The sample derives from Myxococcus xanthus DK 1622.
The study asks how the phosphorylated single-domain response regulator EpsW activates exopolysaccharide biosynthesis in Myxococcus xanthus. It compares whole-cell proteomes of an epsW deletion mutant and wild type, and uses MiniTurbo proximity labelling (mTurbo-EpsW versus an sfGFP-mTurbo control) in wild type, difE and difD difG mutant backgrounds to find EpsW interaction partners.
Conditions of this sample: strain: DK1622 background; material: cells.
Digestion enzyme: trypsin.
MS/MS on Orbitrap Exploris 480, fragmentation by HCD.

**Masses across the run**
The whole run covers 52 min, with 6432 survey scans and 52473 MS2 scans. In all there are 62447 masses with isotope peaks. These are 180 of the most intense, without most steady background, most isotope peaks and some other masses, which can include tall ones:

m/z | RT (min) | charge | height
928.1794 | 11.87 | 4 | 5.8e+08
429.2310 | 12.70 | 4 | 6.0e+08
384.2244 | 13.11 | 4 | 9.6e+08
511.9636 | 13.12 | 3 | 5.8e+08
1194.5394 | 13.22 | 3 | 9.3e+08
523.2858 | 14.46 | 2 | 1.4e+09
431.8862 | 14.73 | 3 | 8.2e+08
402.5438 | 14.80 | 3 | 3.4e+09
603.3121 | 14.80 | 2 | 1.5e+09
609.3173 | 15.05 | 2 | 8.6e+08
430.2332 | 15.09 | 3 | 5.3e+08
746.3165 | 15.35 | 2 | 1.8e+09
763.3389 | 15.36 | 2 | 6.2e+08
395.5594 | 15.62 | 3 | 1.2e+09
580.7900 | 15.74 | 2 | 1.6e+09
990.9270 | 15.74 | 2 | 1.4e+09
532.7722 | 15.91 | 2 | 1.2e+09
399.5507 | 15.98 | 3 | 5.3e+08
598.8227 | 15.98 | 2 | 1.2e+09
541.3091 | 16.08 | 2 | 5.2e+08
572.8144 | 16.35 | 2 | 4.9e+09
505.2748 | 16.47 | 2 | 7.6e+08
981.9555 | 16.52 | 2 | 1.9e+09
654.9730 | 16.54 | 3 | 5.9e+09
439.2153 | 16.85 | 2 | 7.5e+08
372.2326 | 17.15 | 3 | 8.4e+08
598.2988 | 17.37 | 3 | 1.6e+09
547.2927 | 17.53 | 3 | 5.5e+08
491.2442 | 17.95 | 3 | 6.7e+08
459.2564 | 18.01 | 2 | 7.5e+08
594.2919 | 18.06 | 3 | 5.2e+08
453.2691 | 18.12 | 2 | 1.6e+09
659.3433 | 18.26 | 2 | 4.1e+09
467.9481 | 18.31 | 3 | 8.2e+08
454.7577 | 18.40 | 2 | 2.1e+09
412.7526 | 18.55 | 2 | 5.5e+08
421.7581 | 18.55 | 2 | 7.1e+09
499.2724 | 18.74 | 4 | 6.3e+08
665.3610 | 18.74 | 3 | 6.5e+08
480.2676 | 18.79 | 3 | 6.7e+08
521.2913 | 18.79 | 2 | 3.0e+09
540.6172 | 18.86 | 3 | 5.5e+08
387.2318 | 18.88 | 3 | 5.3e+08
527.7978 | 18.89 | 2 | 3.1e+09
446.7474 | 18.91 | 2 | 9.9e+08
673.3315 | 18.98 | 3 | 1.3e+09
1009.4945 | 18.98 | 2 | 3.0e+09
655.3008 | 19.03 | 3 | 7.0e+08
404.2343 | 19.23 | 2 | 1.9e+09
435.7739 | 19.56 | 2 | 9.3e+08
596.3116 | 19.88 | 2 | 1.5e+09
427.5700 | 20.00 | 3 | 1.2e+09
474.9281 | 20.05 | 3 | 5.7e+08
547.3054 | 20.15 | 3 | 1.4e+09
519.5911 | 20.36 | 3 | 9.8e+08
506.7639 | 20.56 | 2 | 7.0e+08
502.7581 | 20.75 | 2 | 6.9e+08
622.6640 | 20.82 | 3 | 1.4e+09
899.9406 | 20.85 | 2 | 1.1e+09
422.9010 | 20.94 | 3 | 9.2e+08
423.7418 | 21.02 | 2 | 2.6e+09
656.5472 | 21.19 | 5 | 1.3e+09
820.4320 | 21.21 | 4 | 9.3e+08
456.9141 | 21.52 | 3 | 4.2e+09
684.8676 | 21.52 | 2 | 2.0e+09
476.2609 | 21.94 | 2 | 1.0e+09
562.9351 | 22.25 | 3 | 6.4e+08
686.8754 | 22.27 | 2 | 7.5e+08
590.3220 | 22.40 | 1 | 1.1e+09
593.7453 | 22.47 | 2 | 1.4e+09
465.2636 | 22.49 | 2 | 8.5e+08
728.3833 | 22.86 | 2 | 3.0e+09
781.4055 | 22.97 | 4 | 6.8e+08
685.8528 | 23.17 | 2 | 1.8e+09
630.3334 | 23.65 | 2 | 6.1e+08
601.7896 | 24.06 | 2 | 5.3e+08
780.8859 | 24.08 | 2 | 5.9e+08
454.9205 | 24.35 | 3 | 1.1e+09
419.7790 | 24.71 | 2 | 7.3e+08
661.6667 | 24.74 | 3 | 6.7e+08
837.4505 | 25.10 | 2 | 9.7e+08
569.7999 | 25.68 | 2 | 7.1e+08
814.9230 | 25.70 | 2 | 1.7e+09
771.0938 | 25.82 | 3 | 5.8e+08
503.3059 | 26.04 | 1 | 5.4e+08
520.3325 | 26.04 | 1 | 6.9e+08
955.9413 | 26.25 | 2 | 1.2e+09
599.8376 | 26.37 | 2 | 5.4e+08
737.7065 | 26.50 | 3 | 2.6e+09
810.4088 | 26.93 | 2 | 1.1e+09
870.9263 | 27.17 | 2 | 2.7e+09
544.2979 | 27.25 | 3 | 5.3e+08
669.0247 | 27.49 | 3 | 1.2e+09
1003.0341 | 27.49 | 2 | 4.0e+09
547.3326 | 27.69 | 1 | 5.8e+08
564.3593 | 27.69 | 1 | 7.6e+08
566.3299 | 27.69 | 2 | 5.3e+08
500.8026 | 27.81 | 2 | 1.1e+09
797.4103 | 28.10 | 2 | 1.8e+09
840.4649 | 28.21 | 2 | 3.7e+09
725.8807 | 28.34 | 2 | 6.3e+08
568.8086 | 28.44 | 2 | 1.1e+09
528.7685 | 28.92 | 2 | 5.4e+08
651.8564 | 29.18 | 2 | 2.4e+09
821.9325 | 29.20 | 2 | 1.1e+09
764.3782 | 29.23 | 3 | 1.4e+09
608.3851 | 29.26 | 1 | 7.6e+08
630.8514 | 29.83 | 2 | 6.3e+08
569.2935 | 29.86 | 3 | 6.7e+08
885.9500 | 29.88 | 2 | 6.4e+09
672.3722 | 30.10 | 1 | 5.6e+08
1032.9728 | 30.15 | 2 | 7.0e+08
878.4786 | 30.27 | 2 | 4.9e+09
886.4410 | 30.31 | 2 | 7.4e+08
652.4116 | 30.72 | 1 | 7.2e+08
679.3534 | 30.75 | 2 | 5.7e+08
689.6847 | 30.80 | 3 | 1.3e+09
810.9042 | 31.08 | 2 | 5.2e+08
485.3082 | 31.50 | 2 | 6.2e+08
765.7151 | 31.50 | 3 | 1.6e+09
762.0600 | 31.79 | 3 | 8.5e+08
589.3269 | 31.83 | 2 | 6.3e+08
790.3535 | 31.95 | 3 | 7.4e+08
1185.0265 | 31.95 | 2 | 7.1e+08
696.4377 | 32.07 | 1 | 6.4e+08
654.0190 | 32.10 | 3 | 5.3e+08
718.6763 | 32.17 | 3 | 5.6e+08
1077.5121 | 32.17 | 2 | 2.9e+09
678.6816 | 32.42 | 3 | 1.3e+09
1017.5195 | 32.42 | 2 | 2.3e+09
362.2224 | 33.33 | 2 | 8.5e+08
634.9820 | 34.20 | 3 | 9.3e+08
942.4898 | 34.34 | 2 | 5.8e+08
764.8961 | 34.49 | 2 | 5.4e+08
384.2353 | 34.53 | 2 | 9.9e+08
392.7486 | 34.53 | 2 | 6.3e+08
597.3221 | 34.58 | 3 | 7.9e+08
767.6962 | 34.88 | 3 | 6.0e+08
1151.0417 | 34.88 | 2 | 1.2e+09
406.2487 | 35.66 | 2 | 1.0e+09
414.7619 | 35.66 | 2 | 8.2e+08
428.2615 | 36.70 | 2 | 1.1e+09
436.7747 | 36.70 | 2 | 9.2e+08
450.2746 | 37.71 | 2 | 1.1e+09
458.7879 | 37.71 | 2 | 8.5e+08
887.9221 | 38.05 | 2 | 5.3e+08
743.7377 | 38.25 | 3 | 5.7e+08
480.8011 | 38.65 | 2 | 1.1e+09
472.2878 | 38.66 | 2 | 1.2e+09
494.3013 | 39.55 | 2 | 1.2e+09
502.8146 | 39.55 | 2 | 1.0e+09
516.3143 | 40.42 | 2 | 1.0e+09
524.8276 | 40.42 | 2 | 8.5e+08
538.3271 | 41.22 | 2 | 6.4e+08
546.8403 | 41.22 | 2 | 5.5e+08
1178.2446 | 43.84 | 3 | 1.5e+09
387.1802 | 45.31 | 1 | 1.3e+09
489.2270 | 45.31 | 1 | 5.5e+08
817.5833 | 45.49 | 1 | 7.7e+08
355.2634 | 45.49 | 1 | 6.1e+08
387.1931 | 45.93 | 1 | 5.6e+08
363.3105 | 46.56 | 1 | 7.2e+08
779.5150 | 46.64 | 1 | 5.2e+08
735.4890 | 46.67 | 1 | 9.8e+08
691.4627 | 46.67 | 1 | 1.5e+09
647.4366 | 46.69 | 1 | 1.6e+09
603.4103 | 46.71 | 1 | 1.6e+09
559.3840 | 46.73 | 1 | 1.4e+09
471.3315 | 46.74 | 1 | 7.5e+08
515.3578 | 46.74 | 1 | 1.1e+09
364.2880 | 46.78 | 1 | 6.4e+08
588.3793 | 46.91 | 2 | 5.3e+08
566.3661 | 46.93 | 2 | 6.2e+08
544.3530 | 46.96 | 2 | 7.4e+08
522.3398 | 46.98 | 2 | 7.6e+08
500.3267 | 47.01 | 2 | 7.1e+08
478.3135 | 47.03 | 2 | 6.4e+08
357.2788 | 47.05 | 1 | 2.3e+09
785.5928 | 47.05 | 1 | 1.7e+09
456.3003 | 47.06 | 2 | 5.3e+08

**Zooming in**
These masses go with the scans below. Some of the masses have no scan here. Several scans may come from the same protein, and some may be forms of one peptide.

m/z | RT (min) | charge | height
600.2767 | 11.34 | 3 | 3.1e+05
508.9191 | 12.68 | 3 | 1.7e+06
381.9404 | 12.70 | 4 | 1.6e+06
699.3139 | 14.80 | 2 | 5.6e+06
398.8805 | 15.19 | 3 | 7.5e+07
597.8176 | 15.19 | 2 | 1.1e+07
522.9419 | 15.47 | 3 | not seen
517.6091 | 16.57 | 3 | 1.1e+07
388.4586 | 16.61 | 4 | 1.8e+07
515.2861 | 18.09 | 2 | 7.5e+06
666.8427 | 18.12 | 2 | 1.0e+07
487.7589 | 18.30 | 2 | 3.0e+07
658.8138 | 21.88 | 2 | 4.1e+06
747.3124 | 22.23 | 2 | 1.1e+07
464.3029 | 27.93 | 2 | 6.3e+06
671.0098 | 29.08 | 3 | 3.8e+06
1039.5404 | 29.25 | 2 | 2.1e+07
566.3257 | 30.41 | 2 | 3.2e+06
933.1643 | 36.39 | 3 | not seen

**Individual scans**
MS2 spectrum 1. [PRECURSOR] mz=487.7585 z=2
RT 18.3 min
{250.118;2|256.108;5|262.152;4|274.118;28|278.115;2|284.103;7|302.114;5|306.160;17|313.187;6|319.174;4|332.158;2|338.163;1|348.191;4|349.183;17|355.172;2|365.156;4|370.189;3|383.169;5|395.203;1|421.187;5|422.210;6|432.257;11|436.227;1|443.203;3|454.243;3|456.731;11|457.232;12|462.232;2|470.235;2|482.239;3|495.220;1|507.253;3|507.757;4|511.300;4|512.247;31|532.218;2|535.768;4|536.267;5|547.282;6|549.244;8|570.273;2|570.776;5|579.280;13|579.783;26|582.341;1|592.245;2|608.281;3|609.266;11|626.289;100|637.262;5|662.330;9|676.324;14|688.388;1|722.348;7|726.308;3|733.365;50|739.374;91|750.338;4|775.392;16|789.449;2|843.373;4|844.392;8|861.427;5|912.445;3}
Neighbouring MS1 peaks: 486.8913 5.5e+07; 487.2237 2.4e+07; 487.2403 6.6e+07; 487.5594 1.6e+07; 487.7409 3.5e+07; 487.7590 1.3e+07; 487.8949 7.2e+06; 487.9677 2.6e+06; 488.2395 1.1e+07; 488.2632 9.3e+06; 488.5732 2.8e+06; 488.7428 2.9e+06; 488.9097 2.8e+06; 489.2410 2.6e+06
Match: LQALQDMR
Match confidence: high
Other candidates: none found
From: FliJ family protein (MXAN_2443, Q1D9L0)
What each peak is:
{250.118;2 <?>|256.108;5 <?>|262.152;4 <?>|274.118;28 <?>|278.115;2 <?>|284.103;7 <?>|302.114;5 <?>|306.160;17 <y2>|313.187;6 <b3>|319.174;4 <?>|332.158;2 <?>|338.163;1 <?>|348.191;4 <?>|349.183;17 <?>|355.172;2 <?>|365.156;4 <?>|370.189;3 <?>|383.169;5 <?>|395.203;1 <?>|421.187;5 <y3>|422.210;6 <y7-H2O++>|432.257;11 <?>|436.227;1 <?>|443.203;3 <?>|454.243;3 <?>|456.731;11 <?>|457.232;12 <?>|462.232;2 <?>|470.235;2 <?>|482.239;3 <?>|495.220;1 <?>|507.253;3 <?>|507.757;4 <?>|511.300;4 <?>|512.247;31 <?>|532.218;2 <y4-NH3>|535.768;4 <?>|536.267;5 <?>|547.282;6 <?>|549.244;8 <y4>|570.273;2 <?>|570.776;5 <?>|579.280;13 <?>|579.783;26 <?>|582.341;1 <?>|592.245;2 <?>|608.281;3 <?>|609.266;11 <?>|626.289;100 <?>|637.262;5 <?>|662.330;9 <y5>|676.324;14 <?>|688.388;1 <?>|722.348;7 <?>|726.308;3 <?>|733.365;50 <y6>|739.374;91 <?>|750.338;4 <?>|775.392;16 <?>|789.449;2 <?>|843.373;4 <?>|844.392;8 <y7-NH3>|861.427;5 <y7>|912.445;3 <?>}
Further peaks fit a co-eluting peptide: DWSGTHVEDLGSR, 3+, precursor 486.89. Ions: 262.152 = y2, 302.114 = b2, 319.174 = y3, 432.257 = y4, 547.282 = y5, 676.324 = y6, 775.392 = y7

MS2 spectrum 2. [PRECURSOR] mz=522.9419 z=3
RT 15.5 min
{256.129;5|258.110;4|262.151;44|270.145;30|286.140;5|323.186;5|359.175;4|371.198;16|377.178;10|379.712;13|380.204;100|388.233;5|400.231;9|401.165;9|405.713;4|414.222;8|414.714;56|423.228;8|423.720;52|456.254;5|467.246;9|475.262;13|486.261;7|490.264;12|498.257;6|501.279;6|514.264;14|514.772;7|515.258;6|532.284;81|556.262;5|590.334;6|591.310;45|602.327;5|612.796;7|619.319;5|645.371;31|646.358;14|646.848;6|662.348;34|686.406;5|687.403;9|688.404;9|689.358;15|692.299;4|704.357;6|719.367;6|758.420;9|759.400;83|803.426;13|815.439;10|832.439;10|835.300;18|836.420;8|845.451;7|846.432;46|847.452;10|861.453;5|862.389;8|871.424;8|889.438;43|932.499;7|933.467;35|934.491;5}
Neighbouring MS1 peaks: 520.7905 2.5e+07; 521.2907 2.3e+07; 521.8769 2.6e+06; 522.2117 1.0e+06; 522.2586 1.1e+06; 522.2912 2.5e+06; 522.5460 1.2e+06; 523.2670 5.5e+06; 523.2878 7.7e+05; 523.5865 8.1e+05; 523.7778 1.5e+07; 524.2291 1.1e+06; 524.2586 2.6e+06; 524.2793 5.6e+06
Match: M(ox)KPEIHPVYPPSR
Match confidence: fairly high
Other candidates: none found
From: Large ribosomal subunit protein bL31 (rpmE, Q1D230)
What each peak is:
{256.129;5 <?>|258.110;4 <?>|262.151;44 <y2>|270.145;30 <?>|286.140;5 <?>|323.186;5 <?>|359.175;4 <?>|371.198;16 <?>|377.178;10 <?>|379.712;13 <?>|380.204;100 <?>|388.233;5 <?>|400.231;9 <?>|401.165;9 <?>|405.713;4 <?>|414.222;8 <?>|414.714;56 <?>|423.228;8 <?>|423.720;52 <?>|456.254;5 <y4>|467.246;9 <?>|475.262;13 <?>|486.261;7 <?>|490.264;12 <?>|498.257;6 <?>|501.279;6 <?>|514.264;14 <?>|514.772;7 <?>|515.258;6 <?>|532.284;81 <?>|556.262;5 <?>|590.334;6 <?>|591.310;45 <?>|602.327;5 <?>|612.796;7 <?>|619.319;5 <y5>|645.371;31 <?>|646.358;14 <?>|646.848;6 <?>|662.348;34 <?>|686.406;5 <?>|687.403;9 <?>|688.404;9 <?>|689.358;15 <?>|692.299;4 <?>|704.357;6 <?>|719.367;6 <?>|758.420;9 <?>|759.400;83 <?>|803.426;13 <?>|815.439;10 <y7>|832.439;10 <?>|835.300;18 <?>|836.420;8 <?>|845.451;7 <?>|846.432;46 <?>|847.452;10 <?>|861.453;5 <?>|862.389;8 <?>|871.424;8 <?>|889.438;43 <?>|932.499;7 <?>|933.467;35 <?>|934.491;5 <y8-H2O>}

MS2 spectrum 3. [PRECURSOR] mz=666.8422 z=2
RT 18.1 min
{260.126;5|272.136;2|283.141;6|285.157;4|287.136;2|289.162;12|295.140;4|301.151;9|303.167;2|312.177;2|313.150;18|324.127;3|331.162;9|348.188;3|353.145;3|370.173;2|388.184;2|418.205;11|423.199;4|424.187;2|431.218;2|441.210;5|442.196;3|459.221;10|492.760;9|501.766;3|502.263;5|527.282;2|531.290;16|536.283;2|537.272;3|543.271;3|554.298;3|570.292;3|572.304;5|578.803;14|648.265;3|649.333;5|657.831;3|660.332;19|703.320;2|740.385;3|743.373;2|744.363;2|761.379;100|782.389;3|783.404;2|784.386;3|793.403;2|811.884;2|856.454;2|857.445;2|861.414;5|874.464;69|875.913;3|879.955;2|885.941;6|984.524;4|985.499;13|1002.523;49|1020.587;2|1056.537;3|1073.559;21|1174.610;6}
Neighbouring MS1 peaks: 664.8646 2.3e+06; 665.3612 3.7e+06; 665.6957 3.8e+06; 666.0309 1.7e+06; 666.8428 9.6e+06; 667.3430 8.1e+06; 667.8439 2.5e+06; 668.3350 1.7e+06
Match: ASTAQITELENR
Match confidence: high
Other candidates: none found
From: Transporter, MotA/TolQ/ExbB proton channel family (MXAN_5753, Q1D0D3)
What each peak is:
{260.126;5 <b3>|272.136;2 <y2-NH3>|283.141;6 <int. TAQ-H2O>|285.157;4 <?>|287.136;2 <?>|289.162;12 <y2>|295.140;4 <?>|301.151;9 <int. TAQ>|303.167;2 <a4>|312.177;2 <?>|313.150;18 <b4-H2O>|324.127;3 <?>|331.162;9 <b4>|348.188;3 <?>|353.145;3 <?>|370.173;2 <?>|388.184;2 <int. STAQ>|418.205;11 <y3>|423.199;4 <?>|424.187;2 <?>|431.218;2 <?>|441.210;5 <b5-H2O>|442.196;3 <b5-NH3>|459.221;10 <b5>|492.760;9 <y8-H2O++>|501.766;3 <y8++>|502.263;5 <?>|527.282;2 <?>|531.290;16 <y4>|536.283;2 <?>|537.272;3 <?>|543.271;3 <?>|554.298;3 <b6-H2O>|570.292;3 <?>|572.304;5 <b6>|578.803;14 <y10-H2O++>|648.265;3 <?>|649.333;5 <?>|657.831;3 <precursor-H2O++>|660.332;19 <y5>|703.320;2 <?>|740.385;3 <?>|743.373;2 <y6-H2O>|744.363;2 <?>|761.379;100 <y6>|782.389;3 <?>|783.404;2 <?>|784.386;3 <b8-H2O>|793.403;2 <?>|811.884;2 <?>|856.454;2 <y7-H2O>|857.445;2 <y7-NH3>|861.414;5 <?>|874.464;69 <y7>|875.913;3 <?>|879.955;2 <?>|885.941;6 <?>|984.524;4 <?>|985.499;13 <y8-NH3>|1002.523;49 <y8>|1020.587;2 <?>|1056.537;3 <y9-NH3>|1073.559;21 <y9>|1174.610;6 <y10>}

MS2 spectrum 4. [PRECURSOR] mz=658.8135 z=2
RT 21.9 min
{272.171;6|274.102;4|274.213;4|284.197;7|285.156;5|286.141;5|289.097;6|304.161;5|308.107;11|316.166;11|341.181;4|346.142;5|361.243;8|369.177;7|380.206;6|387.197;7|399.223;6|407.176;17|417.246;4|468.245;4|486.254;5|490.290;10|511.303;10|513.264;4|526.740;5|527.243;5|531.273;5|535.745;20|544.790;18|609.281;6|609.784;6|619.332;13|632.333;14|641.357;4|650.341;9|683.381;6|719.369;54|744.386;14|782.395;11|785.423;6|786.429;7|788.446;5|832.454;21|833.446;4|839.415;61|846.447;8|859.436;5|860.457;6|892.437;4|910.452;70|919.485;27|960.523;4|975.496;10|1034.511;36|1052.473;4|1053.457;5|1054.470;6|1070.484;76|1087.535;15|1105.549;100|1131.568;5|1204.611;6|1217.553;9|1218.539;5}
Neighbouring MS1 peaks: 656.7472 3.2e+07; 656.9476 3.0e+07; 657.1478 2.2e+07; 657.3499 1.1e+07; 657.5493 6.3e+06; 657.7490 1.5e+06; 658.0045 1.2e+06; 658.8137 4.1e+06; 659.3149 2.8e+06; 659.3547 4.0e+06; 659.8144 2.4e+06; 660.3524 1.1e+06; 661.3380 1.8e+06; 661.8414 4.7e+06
Match: VFC(cam)AGYEELTK
Match confidence: high
Other candidates: none found
From: Transporter, MotA/TolQ/ExbB proton channel family (MXAN_5753, Q1D0D3)
What each peak is:
{272.171;6 <?>|274.102;4 <?>|274.213;4 <?>|284.197;7 <?>|285.156;5 <?>|286.141;5 <?>|289.097;6 <int. C(cam)AG>|304.161;5 <?>|308.107;11 <?>|316.166;11 <?>|341.181;4 <?>|346.142;5 <?>|361.243;8 <y3>|369.177;7 <?>|380.206;6 <?>|387.197;7 <?>|399.223;6 <?>|407.176;17 <b3>|417.246;4 <?>|468.245;4 <?>|486.254;5 <?>|490.290;10 <y4>|511.303;10 <?>|513.264;4 <?>|526.740;5 <y9-H2O++>|527.243;5 <y9-H2O++ iso1>|531.273;5 <?>|535.745;20 <y9++>|544.790;18 <?>|609.281;6 <y10++>|609.784;6 <y10++ iso1>|619.332;13 <y5>|632.333;14 <?>|641.357;4 <?>|650.341;9 <?>|683.381;6 <?>|719.369;54 <?>|744.386;14 <?>|782.395;11 <y6>|785.423;6 <?>|786.429;7 <?>|788.446;5 <?>|832.454;21 <?>|833.446;4 <?>|839.415;61 <y7>|846.447;8 <?>|859.436;5 <?>|860.457;6 <?>|892.437;4 <y8-H2O>|910.452;70 <y8>|919.485;27 <?>|960.523;4 <?>|975.496;10 <?>|1034.511;36 <?>|1052.473;4 <y9-H2O>|1053.457;5 <y9-NH3>|1054.470;6 <?>|1070.484;76 <y9>|1087.535;15 <?>|1105.549;100 <?>|1131.568;5 <?>|1204.611;6 <?>|1217.553;9 <y10>|1218.539;5 <?>}

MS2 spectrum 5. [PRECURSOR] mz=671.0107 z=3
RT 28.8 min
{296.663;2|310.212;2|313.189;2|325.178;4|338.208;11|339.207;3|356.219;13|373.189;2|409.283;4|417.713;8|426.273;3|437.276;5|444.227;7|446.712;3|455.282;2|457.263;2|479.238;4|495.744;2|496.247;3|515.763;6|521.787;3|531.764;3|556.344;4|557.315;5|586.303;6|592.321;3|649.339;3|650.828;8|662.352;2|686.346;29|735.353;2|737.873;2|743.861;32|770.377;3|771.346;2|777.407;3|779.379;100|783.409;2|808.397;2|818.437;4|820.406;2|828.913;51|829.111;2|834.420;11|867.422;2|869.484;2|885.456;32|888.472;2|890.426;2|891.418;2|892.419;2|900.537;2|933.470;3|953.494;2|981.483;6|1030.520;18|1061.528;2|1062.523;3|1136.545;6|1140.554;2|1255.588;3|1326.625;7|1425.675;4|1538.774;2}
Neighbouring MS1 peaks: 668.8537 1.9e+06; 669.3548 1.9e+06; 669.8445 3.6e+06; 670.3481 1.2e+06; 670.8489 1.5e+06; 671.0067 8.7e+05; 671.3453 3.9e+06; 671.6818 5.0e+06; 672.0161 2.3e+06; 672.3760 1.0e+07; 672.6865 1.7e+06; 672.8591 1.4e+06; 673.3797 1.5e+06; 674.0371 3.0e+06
Match: HGAVNLGQGFPDFDGPAAIK
Match confidence: fairly high
Other candidates: none found
From: Aminotransferase, classes I and II (MXAN_3751, Q1D5Z0)
What each peak is:
{296.663;2 <b6++>|310.212;2 <?>|313.189;2 <?>|325.178;4 <b7++>|338.208;11 <?>|339.207;3 <?>|356.219;13 <?>|373.189;2 <?>|409.283;4 <?>|417.713;8 <b9++>|426.273;3 <?>|437.276;5 <?>|444.227;7 <?>|446.712;3 <?>|455.282;2 <?>|457.263;2 <?>|479.238;4 <b5>|495.744;2 <?>|496.247;3 <?>|515.763;6 <y10++>|521.787;3 <?>|531.764;3 <?>|556.344;4 <y6>|557.315;5 <?>|586.303;6 <?>|592.321;3 <b6>|649.339;3 <b7>|650.828;8 <?>|662.352;2 <?>|686.346;29 <?>|735.353;2 <?>|737.873;2 <?>|743.861;32 <?>|770.377;3 <?>|771.346;2 <?>|777.407;3 <b8>|779.379;100 <?>|783.409;2 <?>|808.397;2 <?>|818.437;4 <y8>|820.406;2 <?>|828.913;51 <?>|829.111;2 <?>|834.420;11 <b9>|867.422;2 <?>|869.484;2 <?>|885.456;32 <?>|888.472;2 <?>|890.426;2 <?>|891.418;2 <?>|892.419;2 <?>|900.537;2 <?>|933.470;3 <y9>|953.494;2 <a10>|981.483;6 <b10>|1030.520;18 <y10>|1061.528;2 <b11-NH3>|1062.523;3 <?>|1136.545;6 <?>|1140.554;2 <?>|1255.588;3 <?>|1326.625;7 <?>|1425.675;4 <?>|1538.774;2 <?>}

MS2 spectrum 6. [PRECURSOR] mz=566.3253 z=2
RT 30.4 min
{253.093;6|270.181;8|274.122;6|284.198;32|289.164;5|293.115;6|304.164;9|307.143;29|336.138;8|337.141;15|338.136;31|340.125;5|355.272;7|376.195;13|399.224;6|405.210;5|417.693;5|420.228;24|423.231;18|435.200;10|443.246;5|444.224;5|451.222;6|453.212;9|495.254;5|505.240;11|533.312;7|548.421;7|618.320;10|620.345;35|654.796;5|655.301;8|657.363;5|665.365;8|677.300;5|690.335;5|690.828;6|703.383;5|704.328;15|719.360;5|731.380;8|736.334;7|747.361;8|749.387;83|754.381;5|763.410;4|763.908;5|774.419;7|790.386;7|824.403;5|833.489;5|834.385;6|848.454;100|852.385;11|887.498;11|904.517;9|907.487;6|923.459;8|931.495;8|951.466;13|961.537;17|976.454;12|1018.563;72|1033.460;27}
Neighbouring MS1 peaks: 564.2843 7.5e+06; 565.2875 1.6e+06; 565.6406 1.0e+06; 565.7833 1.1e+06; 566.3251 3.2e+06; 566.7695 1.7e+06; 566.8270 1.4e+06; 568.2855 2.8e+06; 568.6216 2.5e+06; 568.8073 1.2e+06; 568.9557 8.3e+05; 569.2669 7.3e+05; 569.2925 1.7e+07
Match: IGIVESILC(cam)K
Match confidence: high
Other candidates: none found
From: HAMP domain/HD domain protein (MXAN_2061, Q1DAN3)
What each peak is:
{253.093;6 <?>|270.181;8 <int. GIV>|274.122;6 <int. LC(cam)>|284.198;32 <b3>|289.164;5 <?>|293.115;6 <?>|304.164;9 <?>|307.143;29 <y2>|336.138;8 <?>|337.141;15 <?>|338.136;31 <?>|340.125;5 <?>|355.272;7 <?>|376.195;13 <?>|399.224;6 <int. GIVE>|405.210;5 <?>|417.693;5 <?>|420.228;24 <y3>|423.231;18 <?>|435.200;10 <?>|443.246;5 <?>|444.224;5 <?>|451.222;6 <?>|453.212;9 <?>|495.254;5 <?>|505.240;11 <?>|533.312;7 <y4>|548.421;7 <?>|618.320;10 <?>|620.345;35 <y5>|654.796;5 <?>|655.301;8 <?>|657.363;5 <?>|665.365;8 <?>|677.300;5 <?>|690.335;5 <?>|690.828;6 <?>|703.383;5 <?>|704.328;15 <?>|719.360;5 <?>|731.380;8 <y6-H2O>|736.334;7 <?>|747.361;8 <?>|749.387;83 <y6>|754.381;5 <?>|763.410;4 <?>|763.908;5 <?>|774.419;7 <?>|790.386;7 <?>|824.403;5 <?>|833.489;5 <?>|834.385;6 <?>|848.454;100 <y7>|852.385;11 <?>|887.498;11 <?>|904.517;9 <?>|907.487;6 <?>|923.459;8 <?>|931.495;8 <?>|951.466;13 <?>|961.537;17 <y8>|976.454;12 <?>|1018.563;72 <y9>|1033.460;27 <?>}

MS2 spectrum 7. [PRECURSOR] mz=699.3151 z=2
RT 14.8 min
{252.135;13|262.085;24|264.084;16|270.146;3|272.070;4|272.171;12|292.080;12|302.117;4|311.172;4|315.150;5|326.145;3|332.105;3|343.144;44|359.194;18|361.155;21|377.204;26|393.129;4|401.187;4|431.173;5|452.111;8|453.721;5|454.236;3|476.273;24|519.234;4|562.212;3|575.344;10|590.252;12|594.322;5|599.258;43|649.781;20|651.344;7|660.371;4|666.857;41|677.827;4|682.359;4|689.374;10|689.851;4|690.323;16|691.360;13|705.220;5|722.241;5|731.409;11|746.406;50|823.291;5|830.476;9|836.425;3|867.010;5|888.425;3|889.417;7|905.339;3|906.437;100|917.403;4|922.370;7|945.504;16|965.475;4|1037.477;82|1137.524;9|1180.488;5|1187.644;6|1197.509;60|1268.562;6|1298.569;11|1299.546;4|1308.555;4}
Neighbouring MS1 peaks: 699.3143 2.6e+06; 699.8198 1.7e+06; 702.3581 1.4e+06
Match: VTC(cam)MC(cam)GNVVETK
Match confidence: high
Other candidates: none found
From: Large ribosomal subunit protein bL31 (rpmE, Q1D230)
What each peak is:
{252.135;13 <?>|262.085;24 <int. TC(cam)>|264.084;16 <int. C(cam)M-CO>|270.146;3 <?>|272.070;4 <?>|272.171;12 <?>|292.080;12 <int. C(cam)M>|302.117;4 <?>|311.172;4 <?>|315.150;5 <?>|326.145;3 <?>|332.105;3 <int. C(cam)GN>|343.144;44 <b3-H2O>|359.194;18 <y3-H2O>|361.155;21 <b3>|377.204;26 <y3>|393.129;4 <int. TC(cam)M>|401.187;4 <?>|431.173;5 <int. C(cam)GNV>|452.111;8 <int. C(cam)MC(cam)>|453.721;5 <y8++>|454.236;3 <?>|476.273;24 <y4>|519.234;4 <?>|562.212;3 <?>|575.344;10 <y5>|590.252;12 <y10-H2O++>|594.322;5 <?>|599.258;43 <y10++>|649.781;20 <y11++>|651.344;7 <?>|660.371;4 <?>|666.857;41 <?>|677.827;4 <?>|682.359;4 <?>|689.374;10 <?>|689.851;4 <?>|690.323;16 <?>|691.360;13 <?>|705.220;5 <?>|722.241;5 <?>|731.409;11 <?>|746.406;50 <y7>|823.291;5 <b7>|830.476;9 <?>|836.425;3 <?>|867.010;5 <?>|888.425;3 <y8-H2O>|889.417;7 <y8-NH3>|905.339;3 <b8-NH3>|906.437;100 <y8>|917.403;4 <?>|922.370;7 <?>|945.504;16 <?>|965.475;4 <?>|1037.477;82 <y9>|1137.524;9 <?>|1180.488;5 <y10-NH3>|1187.644;6 <?>|1197.509;60 <y10>|1268.562;6 <?>|1298.569;11 <?>|1299.546;4 <?>|1308.555;4 <?>}

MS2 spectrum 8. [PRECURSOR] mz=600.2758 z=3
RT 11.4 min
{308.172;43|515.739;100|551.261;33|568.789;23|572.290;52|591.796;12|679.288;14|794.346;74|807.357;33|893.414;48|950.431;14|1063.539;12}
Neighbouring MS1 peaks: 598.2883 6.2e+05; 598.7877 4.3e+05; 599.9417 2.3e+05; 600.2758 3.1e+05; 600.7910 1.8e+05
Match: not identified

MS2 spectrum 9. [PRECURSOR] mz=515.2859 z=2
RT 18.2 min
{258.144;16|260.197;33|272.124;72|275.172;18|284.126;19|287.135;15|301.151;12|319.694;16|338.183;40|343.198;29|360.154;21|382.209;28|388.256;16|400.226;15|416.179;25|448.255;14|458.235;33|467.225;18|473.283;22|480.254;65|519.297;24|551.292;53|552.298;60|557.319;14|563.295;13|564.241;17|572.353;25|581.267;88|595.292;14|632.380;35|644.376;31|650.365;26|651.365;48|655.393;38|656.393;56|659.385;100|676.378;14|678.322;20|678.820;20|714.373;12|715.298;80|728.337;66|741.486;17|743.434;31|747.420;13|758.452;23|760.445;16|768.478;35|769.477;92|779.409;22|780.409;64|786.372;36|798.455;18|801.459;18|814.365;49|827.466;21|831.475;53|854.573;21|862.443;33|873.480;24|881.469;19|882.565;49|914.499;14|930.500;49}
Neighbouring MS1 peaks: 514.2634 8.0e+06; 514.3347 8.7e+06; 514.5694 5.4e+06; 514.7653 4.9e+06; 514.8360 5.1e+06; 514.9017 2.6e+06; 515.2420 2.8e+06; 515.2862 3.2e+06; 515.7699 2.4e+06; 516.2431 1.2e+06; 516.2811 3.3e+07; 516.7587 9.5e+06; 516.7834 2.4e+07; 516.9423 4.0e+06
Match: VGDVSVQIGR
Match confidence: fairly high
Other candidates: none found
From: HAMP domain/HD domain protein (MXAN_2061, Q1DAN3)
What each peak is:
{258.144;16 <?>|260.197;33 <?>|272.124;72 <b3>|275.172;18 <?>|284.126;19 <?>|287.135;15 <?>|301.151;12 <?>|319.694;16 <?>|338.183;40 <?>|343.198;29 <?>|360.154;21 <?>|382.209;28 <?>|388.256;16 <?>|400.226;15 <?>|416.179;25 <?>|448.255;14 <?>|458.235;33 <?>|467.225;18 <?>|473.283;22 <y4>|480.254;65 <?>|519.297;24 <?>|551.292;53 <?>|552.298;60 <?>|557.319;14 <?>|563.295;13 <?>|564.241;17 <?>|572.353;25 <y5>|581.267;88 <?>|595.292;14 <?>|632.380;35 <?>|644.376;31 <?>|650.365;26 <?>|651.365;48 <?>|655.393;38 <?>|656.393;56 <?>|659.385;100 <y6>|676.378;14 <?>|678.322;20 <?>|678.820;20 <?>|714.373;12 <?>|715.298;80 <?>|728.337;66 <?>|741.486;17 <?>|743.434;31 <?>|747.420;13 <?>|758.452;23 <y7>|760.445;16 <?>|768.478;35 <?>|769.477;92 <?>|779.409;22 <?>|780.409;64 <?>|786.372;36 <?>|798.455;18 <?>|801.459;18 <?>|814.365;49 <?>|827.466;21 <?>|831.475;53 <?>|854.573;21 <?>|862.443;33 <?>|873.480;24 <y8>|881.469;19 <?>|882.565;49 <?>|914.499;14 <?>|930.500;49 <y9>}
Further peaks fit a co-eluting peptide: DAERENVFNEYR, 3+, precursor 514.57. Ions: 338.183 = y2, 467.225 = y3, 581.267 = y4, 715.298 = b6, 728.337 = y5, 814.365 = b7

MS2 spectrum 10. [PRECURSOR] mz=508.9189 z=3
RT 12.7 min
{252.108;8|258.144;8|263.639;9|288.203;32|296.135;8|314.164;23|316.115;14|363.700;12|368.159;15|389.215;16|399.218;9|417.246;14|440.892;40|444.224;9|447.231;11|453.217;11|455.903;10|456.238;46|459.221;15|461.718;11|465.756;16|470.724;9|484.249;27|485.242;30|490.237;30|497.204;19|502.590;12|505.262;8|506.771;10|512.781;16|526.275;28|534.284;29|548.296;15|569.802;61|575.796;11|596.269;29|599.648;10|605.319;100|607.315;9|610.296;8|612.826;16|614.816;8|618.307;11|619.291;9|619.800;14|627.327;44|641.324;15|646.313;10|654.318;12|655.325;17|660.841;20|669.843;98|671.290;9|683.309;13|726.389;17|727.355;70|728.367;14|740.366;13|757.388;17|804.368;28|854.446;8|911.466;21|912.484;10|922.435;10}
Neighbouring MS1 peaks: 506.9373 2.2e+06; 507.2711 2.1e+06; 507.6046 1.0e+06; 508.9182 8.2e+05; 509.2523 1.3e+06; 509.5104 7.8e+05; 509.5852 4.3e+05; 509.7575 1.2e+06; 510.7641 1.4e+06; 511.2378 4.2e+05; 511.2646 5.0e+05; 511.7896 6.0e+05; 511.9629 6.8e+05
Match: ADEAAHLREDEIR
Match confidence: high
Other candidates: none found
From: Putative restriction endonuclease domain-containing protein (MXAN_1198, Q1DD16)
What each peak is:
{252.108;8 <?>|258.144;8 <?>|263.639;9 <?>|288.203;32 <y2>|296.135;8 <?>|314.164;23 <?>|316.115;14 <b3>|363.700;12 <?>|368.159;15 <?>|389.215;16 <?>|399.218;9 <?>|417.246;14 <y3>|440.892;40 <?>|444.224;9 <?>|447.231;11 <?>|453.217;11 <?>|455.903;10 <?>|456.238;46 <?>|459.221;15 <?>|461.718;11 <?>|465.756;16 <y7++>|470.724;9 <?>|484.249;27 <?>|485.242;30 <y12+++>|490.237;30 <?>|497.204;19 <?>|502.590;12 <?>|505.262;8 <?>|506.771;10 <?>|512.781;16 <?>|526.275;28 <?>|534.284;29 <y8++>|548.296;15 <?>|569.802;61 <y9++>|575.796;11 <?>|596.269;29 <?>|599.648;10 <?>|605.319;100 <y10++>|607.315;9 <?>|610.296;8 <?>|612.826;16 <?>|614.816;8 <?>|618.307;11 <?>|619.291;9 <?>|619.800;14 <?>|627.327;44 <?>|641.324;15 <?>|646.313;10 <?>|654.318;12 <?>|655.325;17 <?>|660.841;20 <y11-H2O++>|669.843;98 <y11++>|671.290;9 <?>|683.309;13 <?>|726.389;17 <?>|727.355;70 <y12++>|728.367;14 <?>|740.366;13 <?>|757.388;17 <?>|804.368;28 <?>|854.446;8 <?>|911.466;21 <?>|912.484;10 <y7-H2O>|922.435;10 <?>}

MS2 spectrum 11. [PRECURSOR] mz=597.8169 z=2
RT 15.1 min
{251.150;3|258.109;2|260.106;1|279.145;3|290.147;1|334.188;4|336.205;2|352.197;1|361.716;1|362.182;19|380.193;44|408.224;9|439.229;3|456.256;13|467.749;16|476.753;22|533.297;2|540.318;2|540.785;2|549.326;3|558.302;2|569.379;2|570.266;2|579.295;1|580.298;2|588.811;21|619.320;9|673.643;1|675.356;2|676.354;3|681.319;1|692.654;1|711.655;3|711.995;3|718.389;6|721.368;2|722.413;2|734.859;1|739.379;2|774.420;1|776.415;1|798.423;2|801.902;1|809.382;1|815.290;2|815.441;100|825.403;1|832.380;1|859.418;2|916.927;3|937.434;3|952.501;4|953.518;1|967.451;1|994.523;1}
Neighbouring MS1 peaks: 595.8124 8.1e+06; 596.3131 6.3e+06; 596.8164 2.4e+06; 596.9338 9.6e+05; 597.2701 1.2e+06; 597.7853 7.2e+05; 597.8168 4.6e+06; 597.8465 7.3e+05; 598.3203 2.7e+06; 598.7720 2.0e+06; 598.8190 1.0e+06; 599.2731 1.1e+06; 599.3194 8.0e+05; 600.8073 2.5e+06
Compared with scan 2, this peptide measures about 372.18 Da lighter. Recurring here: scan 2's y4, y5 and y7.
Match: EIHPVYPPSR
Match confidence: high
Other candidates: none found
From: Large ribosomal subunit protein bL31 (rpmE, Q1D230)
What each peak is:
{251.150;3 <int. IH>|258.109;2 <?>|260.106;1 <?>|279.145;3 <?>|290.147;1 <?>|334.188;4 <int. HPV>|336.205;2 <?>|352.197;1 <a3>|361.716;1 <?>|362.182;19 <b3-H2O>|380.193;44 <b3>|408.224;9 <y7++>|439.229;3 <y4-NH3>|456.256;13 <y4>|467.749;16 <y8-H2O++>|476.753;22 <y8++>|533.297;2 <y9++>|540.318;2 <?>|540.785;2 <?>|549.326;3 <?>|558.302;2 <b5-H2O>|569.379;2 <?>|570.266;2 <?>|579.295;1 <?>|580.298;2 <?>|588.811;21 <precursor-H2O++>|619.320;9 <y5>|673.643;1 <?>|675.356;2 <?>|676.354;3 <?>|681.319;1 <?>|692.654;1 <?>|711.655;3 <?>|711.995;3 <?>|718.389;6 <y6>|721.368;2 <b6-H2O>|722.413;2 <?>|734.859;1 <?>|739.379;2 <b6>|774.420;1 <?>|776.415;1 <?>|798.423;2 <?>|801.902;1 <?>|809.382;1 <?>|815.290;2 <?>|815.441;100 <y7>|825.403;1 <?>|832.380;1 <?>|859.418;2 <?>|916.927;3 <?>|937.434;3 <?>|952.501;4 <y8>|953.518;1 <?>|967.451;1 <?>|994.523;1 <?>}

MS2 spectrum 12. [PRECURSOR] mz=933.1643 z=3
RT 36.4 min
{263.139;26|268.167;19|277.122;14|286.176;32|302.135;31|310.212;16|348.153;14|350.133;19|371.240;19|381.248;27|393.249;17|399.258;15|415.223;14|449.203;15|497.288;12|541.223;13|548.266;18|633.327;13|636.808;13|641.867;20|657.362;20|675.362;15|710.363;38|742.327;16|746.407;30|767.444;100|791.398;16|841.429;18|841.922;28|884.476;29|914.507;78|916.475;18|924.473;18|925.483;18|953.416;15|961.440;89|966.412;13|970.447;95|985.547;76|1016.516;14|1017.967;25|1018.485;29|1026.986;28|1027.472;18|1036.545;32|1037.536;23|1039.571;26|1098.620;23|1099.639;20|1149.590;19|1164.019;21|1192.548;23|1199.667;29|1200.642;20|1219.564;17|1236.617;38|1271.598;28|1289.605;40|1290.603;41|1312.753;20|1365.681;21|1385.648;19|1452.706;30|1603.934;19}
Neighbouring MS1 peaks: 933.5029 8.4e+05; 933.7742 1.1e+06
Match: YADVVKDPQGSEPVLTLAFPLGEPVR
Match confidence: high
Other candidates: none found
From: HAMP domain/HD domain protein (MXAN_2061, Q1DAN3)
What each peak is:
{263.139;26 <?>|268.167;19 <int. PLG>|277.122;14 <?>|286.176;32 <int. TLA>|302.135;31 <?>|310.212;16 <int. PVL>|348.153;14 <?>|350.133;19 <b3>|371.240;19 <y3>|381.248;27 <?>|393.249;17 <?>|399.258;15 <int. LTLA>|415.223;14 <?>|449.203;15 <b4>|497.288;12 <?>|541.223;13 <?>|548.266;18 <b5>|633.327;13 <?>|636.808;13 <?>|641.867;20 <?>|657.362;20 <?>|675.362;15 <?>|710.363;38 <?>|742.327;16 <?>|746.407;30 <?>|767.444;100 <y7>|791.398;16 <b7>|841.429;18 <b16-H2O++>|841.922;28 <b16-NH3++>|884.476;29 <?>|914.507;78 <y8>|916.475;18 <?>|924.473;18 <?>|925.483;18 <?>|953.416;15 <?>|961.440;89 <?>|966.412;13 <?>|970.447;95 <?>|985.547;76 <y9>|1016.516;14 <b9>|1017.967;25 <?>|1018.485;29 <?>|1026.986;28 <?>|1027.472;18 <?>|1036.545;32 <?>|1037.536;23 <?>|1039.571;26 <?>|1098.620;23 <y10>|1099.639;20 <?>|1149.590;19 <b22++>|1164.019;21 <?>|1192.548;23 <?>|1199.667;29 <y11>|1200.642;20 <?>|1219.564;17 <?>|1236.617;38 <?>|1271.598;28 <b12-H2O>|1289.605;40 <b12>|1290.603;41 <b12 iso1>|1312.753;20 <y12>|1365.681;21 <?>|1385.648;19 <?>|1452.706;30 <?>|1603.934;19 <?>}

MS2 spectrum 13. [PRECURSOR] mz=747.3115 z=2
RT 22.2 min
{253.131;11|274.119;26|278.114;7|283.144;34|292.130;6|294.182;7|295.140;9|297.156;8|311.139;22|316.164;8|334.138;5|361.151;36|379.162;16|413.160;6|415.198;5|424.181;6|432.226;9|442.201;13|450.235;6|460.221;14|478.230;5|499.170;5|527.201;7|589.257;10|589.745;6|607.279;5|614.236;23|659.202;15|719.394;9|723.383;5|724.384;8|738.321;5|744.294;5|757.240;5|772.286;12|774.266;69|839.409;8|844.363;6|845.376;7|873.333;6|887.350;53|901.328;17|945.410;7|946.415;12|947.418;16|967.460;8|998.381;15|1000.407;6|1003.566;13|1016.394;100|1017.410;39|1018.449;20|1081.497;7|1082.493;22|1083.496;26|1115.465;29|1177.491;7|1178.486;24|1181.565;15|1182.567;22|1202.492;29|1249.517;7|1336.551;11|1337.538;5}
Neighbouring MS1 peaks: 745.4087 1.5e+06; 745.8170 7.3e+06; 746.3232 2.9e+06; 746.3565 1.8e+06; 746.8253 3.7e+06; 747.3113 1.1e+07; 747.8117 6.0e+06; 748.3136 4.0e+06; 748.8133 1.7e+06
Match: GSFSVEIC(cam)SNC(cam)HP
Match confidence: high
Other candidates: none found
From: Large ribosomal subunit protein bL31 (rpmE, Q1D230)
What each peak is:
{253.131;11 <y2>|274.119;26 <b3-H2O>|278.114;7 <?>|283.144;34 <?>|292.130;6 <b3>|294.182;7 <?>|295.140;9 <?>|297.156;8 <?>|311.139;22 <?>|316.164;8 <?>|334.138;5 <?>|361.151;36 <b4-H2O>|379.162;16 <b4>|413.160;6 <y3>|415.198;5 <?>|424.181;6 <?>|432.226;9 <?>|442.201;13 <?>|450.235;6 <a5>|460.221;14 <b5-H2O>|478.230;5 <b5>|499.170;5 <int. SNC(cam)H>|527.201;7 <y4>|589.257;10 <b6-H2O>|589.745;6 <?>|607.279;5 <b6>|614.236;23 <y5>|659.202;15 <?>|719.394;9 <?>|723.383;5 <?>|724.384;8 <?>|738.321;5 <?>|744.294;5 <?>|757.240;5 <y6-NH3>|772.286;12 <?>|774.266;69 <y6>|839.409;8 <?>|844.363;6 <?>|845.376;7 <?>|873.333;6 <?>|887.350;53 <y7>|901.328;17 <?>|945.410;7 <?>|946.415;12 <?>|947.418;16 <?>|967.460;8 <?>|998.381;15 <y8-H2O>|1000.407;6 <?>|1003.566;13 <?>|1016.394;100 <y8>|1017.410;39 <?>|1018.449;20 <?>|1081.497;7 <?>|1082.493;22 <?>|1083.496;26 <?>|1115.465;29 <y9>|1177.491;7 <?>|1178.486;24 <?>|1181.565;15 <?>|1182.567;22 <?>|1202.492;29 <y10>|1249.517;7 <?>|1336.551;11 <?>|1337.538;5 <?>}

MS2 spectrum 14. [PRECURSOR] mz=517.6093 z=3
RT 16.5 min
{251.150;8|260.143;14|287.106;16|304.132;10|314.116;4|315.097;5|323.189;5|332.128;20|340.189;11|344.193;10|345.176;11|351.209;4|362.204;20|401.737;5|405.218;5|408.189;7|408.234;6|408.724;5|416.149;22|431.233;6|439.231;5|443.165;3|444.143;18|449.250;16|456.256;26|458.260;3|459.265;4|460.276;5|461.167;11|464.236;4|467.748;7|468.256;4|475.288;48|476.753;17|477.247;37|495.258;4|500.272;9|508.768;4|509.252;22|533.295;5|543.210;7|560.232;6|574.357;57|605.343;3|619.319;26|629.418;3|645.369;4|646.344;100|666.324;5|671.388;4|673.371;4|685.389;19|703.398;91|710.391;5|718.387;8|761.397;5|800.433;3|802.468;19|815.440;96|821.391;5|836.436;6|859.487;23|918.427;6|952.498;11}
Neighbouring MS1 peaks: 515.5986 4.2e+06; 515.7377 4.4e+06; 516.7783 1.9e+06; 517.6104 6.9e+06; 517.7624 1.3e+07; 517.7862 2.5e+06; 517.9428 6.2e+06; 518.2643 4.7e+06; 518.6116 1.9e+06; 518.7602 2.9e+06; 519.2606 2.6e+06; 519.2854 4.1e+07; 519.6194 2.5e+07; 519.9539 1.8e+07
Compared with scan 2, this peptide measures about 16.00 Da lighter. The peaks in common include that scan's y4, y5 and y7.
Match: MKPEIHPVYPPSR
Match confidence: high
Other candidates: none found
From: Large ribosomal subunit protein bL31 (rpmE, Q1D230)
What each peak is:
{251.150;8 <?>|260.143;14 <b2>|287.106;16 <?>|304.132;10 <?>|314.116;4 <?>|315.097;5 <?>|323.189;5 <?>|332.128;20 <?>|340.189;11 <int. PEI>|344.193;10 <?>|345.176;11 <?>|351.209;4 <?>|362.204;20 <?>|401.737;5 <?>|405.218;5 <?>|408.189;7 <?>|408.234;6 <?>|408.724;5 <?>|416.149;22 <?>|431.233;6 <y11+++>|439.231;5 <y4-NH3>|443.165;3 <?>|444.143;18 <?>|449.250;16 <?>|456.256;26 <y4>|458.260;3 <?>|459.265;4 <?>|460.276;5 <?>|461.167;11 <?>|464.236;4 <?>|467.748;7 <y8-H2O++>|468.256;4 <?>|475.288;48 <?>|476.753;17 <y8++>|477.247;37 <int. PEIH>|495.258;4 <?>|500.272;9 <?>|508.768;4 <?>|509.252;22 <?>|533.295;5 <y9++>|543.210;7 <?>|560.232;6 <?>|574.357;57 <?>|605.343;3 <?>|619.319;26 <y5>|629.418;3 <?>|645.369;4 <?>|646.344;100 <y11++>|666.324;5 <?>|671.388;4 <?>|673.371;4 <int. PEIHPV>|685.389;19 <?>|703.398;91 <?>|710.391;5 <y12++>|718.387;8 <y6>|761.397;5 <?>|800.433;3 <?>|802.468;19 <?>|815.440;96 <y7>|821.391;5 <?>|836.436;6 <?>|859.487;23 <?>|918.427;6 <?>|952.498;11 <y8>}

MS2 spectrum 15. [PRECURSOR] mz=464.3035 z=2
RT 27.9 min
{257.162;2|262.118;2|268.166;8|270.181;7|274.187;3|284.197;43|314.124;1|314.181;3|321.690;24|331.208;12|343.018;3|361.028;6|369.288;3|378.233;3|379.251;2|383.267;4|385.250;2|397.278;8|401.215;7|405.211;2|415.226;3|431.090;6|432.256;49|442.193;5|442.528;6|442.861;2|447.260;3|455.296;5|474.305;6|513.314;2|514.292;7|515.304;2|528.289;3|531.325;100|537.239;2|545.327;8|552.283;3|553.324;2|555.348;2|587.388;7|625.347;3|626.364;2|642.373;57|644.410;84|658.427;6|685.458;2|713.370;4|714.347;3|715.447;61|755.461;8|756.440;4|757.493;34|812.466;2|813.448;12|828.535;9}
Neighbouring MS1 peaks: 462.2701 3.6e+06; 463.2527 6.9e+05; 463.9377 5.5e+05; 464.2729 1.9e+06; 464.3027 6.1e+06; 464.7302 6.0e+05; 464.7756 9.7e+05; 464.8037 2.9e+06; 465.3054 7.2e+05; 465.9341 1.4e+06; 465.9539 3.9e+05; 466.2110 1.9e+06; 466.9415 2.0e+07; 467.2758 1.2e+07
Match: GLLLVTGVR
Match confidence: high
Other candidates: none found
From: DnaJ domain protein (MXAN_0645, Q1DEL0)
What each peak is:
{257.162;2 <y2-NH3>|262.118;2 <?>|268.166;8 <?>|270.181;7 <?>|274.187;3 <y2>|284.197;43 <b3>|314.124;1 <?>|314.181;3 <y3-NH3>|321.690;24 <?>|331.208;12 <y3>|343.018;3 <?>|361.028;6 <?>|369.288;3 <a4>|378.233;3 <?>|379.251;2 <y7++>|383.267;4 <?>|385.250;2 <?>|397.278;8 <b4>|401.215;7 <?>|405.211;2 <?>|415.226;3 <y4-NH3>|431.090;6 <?>|432.256;49 <y4>|442.193;5 <?>|442.528;6 <?>|442.861;2 <?>|447.260;3 <?>|455.296;5 <precursor-H2O++>|474.305;6 <?>|513.314;2 <y5-H2O>|514.292;7 <y5-NH3>|515.304;2 <?>|528.289;3 <?>|531.325;100 <y5>|537.239;2 <?>|545.327;8 <?>|552.283;3 <?>|553.324;2 <?>|555.348;2 <?>|587.388;7 <?>|625.347;3 <?>|626.364;2 <?>|642.373;57 <?>|644.410;84 <y6>|658.427;6 <?>|685.458;2 <?>|713.370;4 <?>|714.347;3 <?>|715.447;61 <?>|755.461;8 <?>|756.440;4 <?>|757.493;34 <y7>|812.466;2 <?>|813.448;12 <?>|828.535;9 <?>}

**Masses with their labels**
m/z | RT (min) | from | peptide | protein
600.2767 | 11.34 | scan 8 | no label | -
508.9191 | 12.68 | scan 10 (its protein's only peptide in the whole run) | ADEAAHLREDEIR | Putative restriction endonuclease domain-containing protein (Q1DD16) (rests on one peptide)
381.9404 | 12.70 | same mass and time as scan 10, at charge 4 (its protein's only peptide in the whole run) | ADEAAHLREDEIR | Putative restriction endonuclease domain-containing protein (Q1DD16) (rests on one peptide)
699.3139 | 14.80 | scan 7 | VTC(cam)MC(cam)GNVVETK | rpmE
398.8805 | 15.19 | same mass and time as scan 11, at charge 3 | EIHPVYPPSR | rpmE
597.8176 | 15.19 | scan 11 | EIHPVYPPSR | rpmE
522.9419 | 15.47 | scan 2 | M(ox)KPEIHPVYPPSR | rpmE
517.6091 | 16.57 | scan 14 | MKPEIHPVYPPSR | rpmE
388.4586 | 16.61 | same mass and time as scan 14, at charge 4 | MKPEIHPVYPPSR | rpmE
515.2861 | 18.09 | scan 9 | VGDVSVQIGR | HAMP domain/HD domain protein (Q1DAN3)
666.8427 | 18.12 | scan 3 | ASTAQITELENR | Transporter, MotA/TolQ/ExbB proton channel family (Q1D0D3)
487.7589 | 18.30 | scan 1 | LQALQDMR | FliJ family protein (Q1D9L0)
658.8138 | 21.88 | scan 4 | VFC(cam)AGYEELTK | Transporter, MotA/TolQ/ExbB proton channel family (Q1D0D3)
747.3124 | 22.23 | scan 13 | GSFSVEIC(cam)SNC(cam)HP | rpmE
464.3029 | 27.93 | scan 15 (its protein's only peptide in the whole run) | GLLLVTGVR | DnaJ domain protein (Q1DEL0) (rests on one peptide)
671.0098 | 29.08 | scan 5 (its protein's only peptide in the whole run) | HGAVNLGQGFPDFDGPAAIK | Aminotransferase, classes I and II (Q1D5Z0) (rests on one peptide)
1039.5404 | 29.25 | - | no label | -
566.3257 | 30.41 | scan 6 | IGIVESILC(cam)K | HAMP domain/HD domain protein (Q1DAN3)
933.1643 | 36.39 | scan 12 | YADVVKDPQGSEPVLTLAFPLGEPVR | HAMP domain/HD domain protein (Q1DAN3)

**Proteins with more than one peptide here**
- Scans 2, 7, 11, 13 and 14: 4 peptides of Large ribosomal subunit protein bL31 (rpmE, Q1D230). These scans cover residues 1-25 and 29-41 of its 73 residues.
- Scans 3 and 4: 2 peptides of Transporter, MotA/TolQ/ExbB proton channel family (MXAN_5753, Q1D0D3). These scans cover residues 88-98 and 128-139 of its 236 residues.
- Scans 6, 9 and 12: 3 peptides of HAMP domain/HD domain protein (MXAN_2061, Q1DAN3). These scans cover residues 143-168, 396-405 and 429-438 of its 568 residues.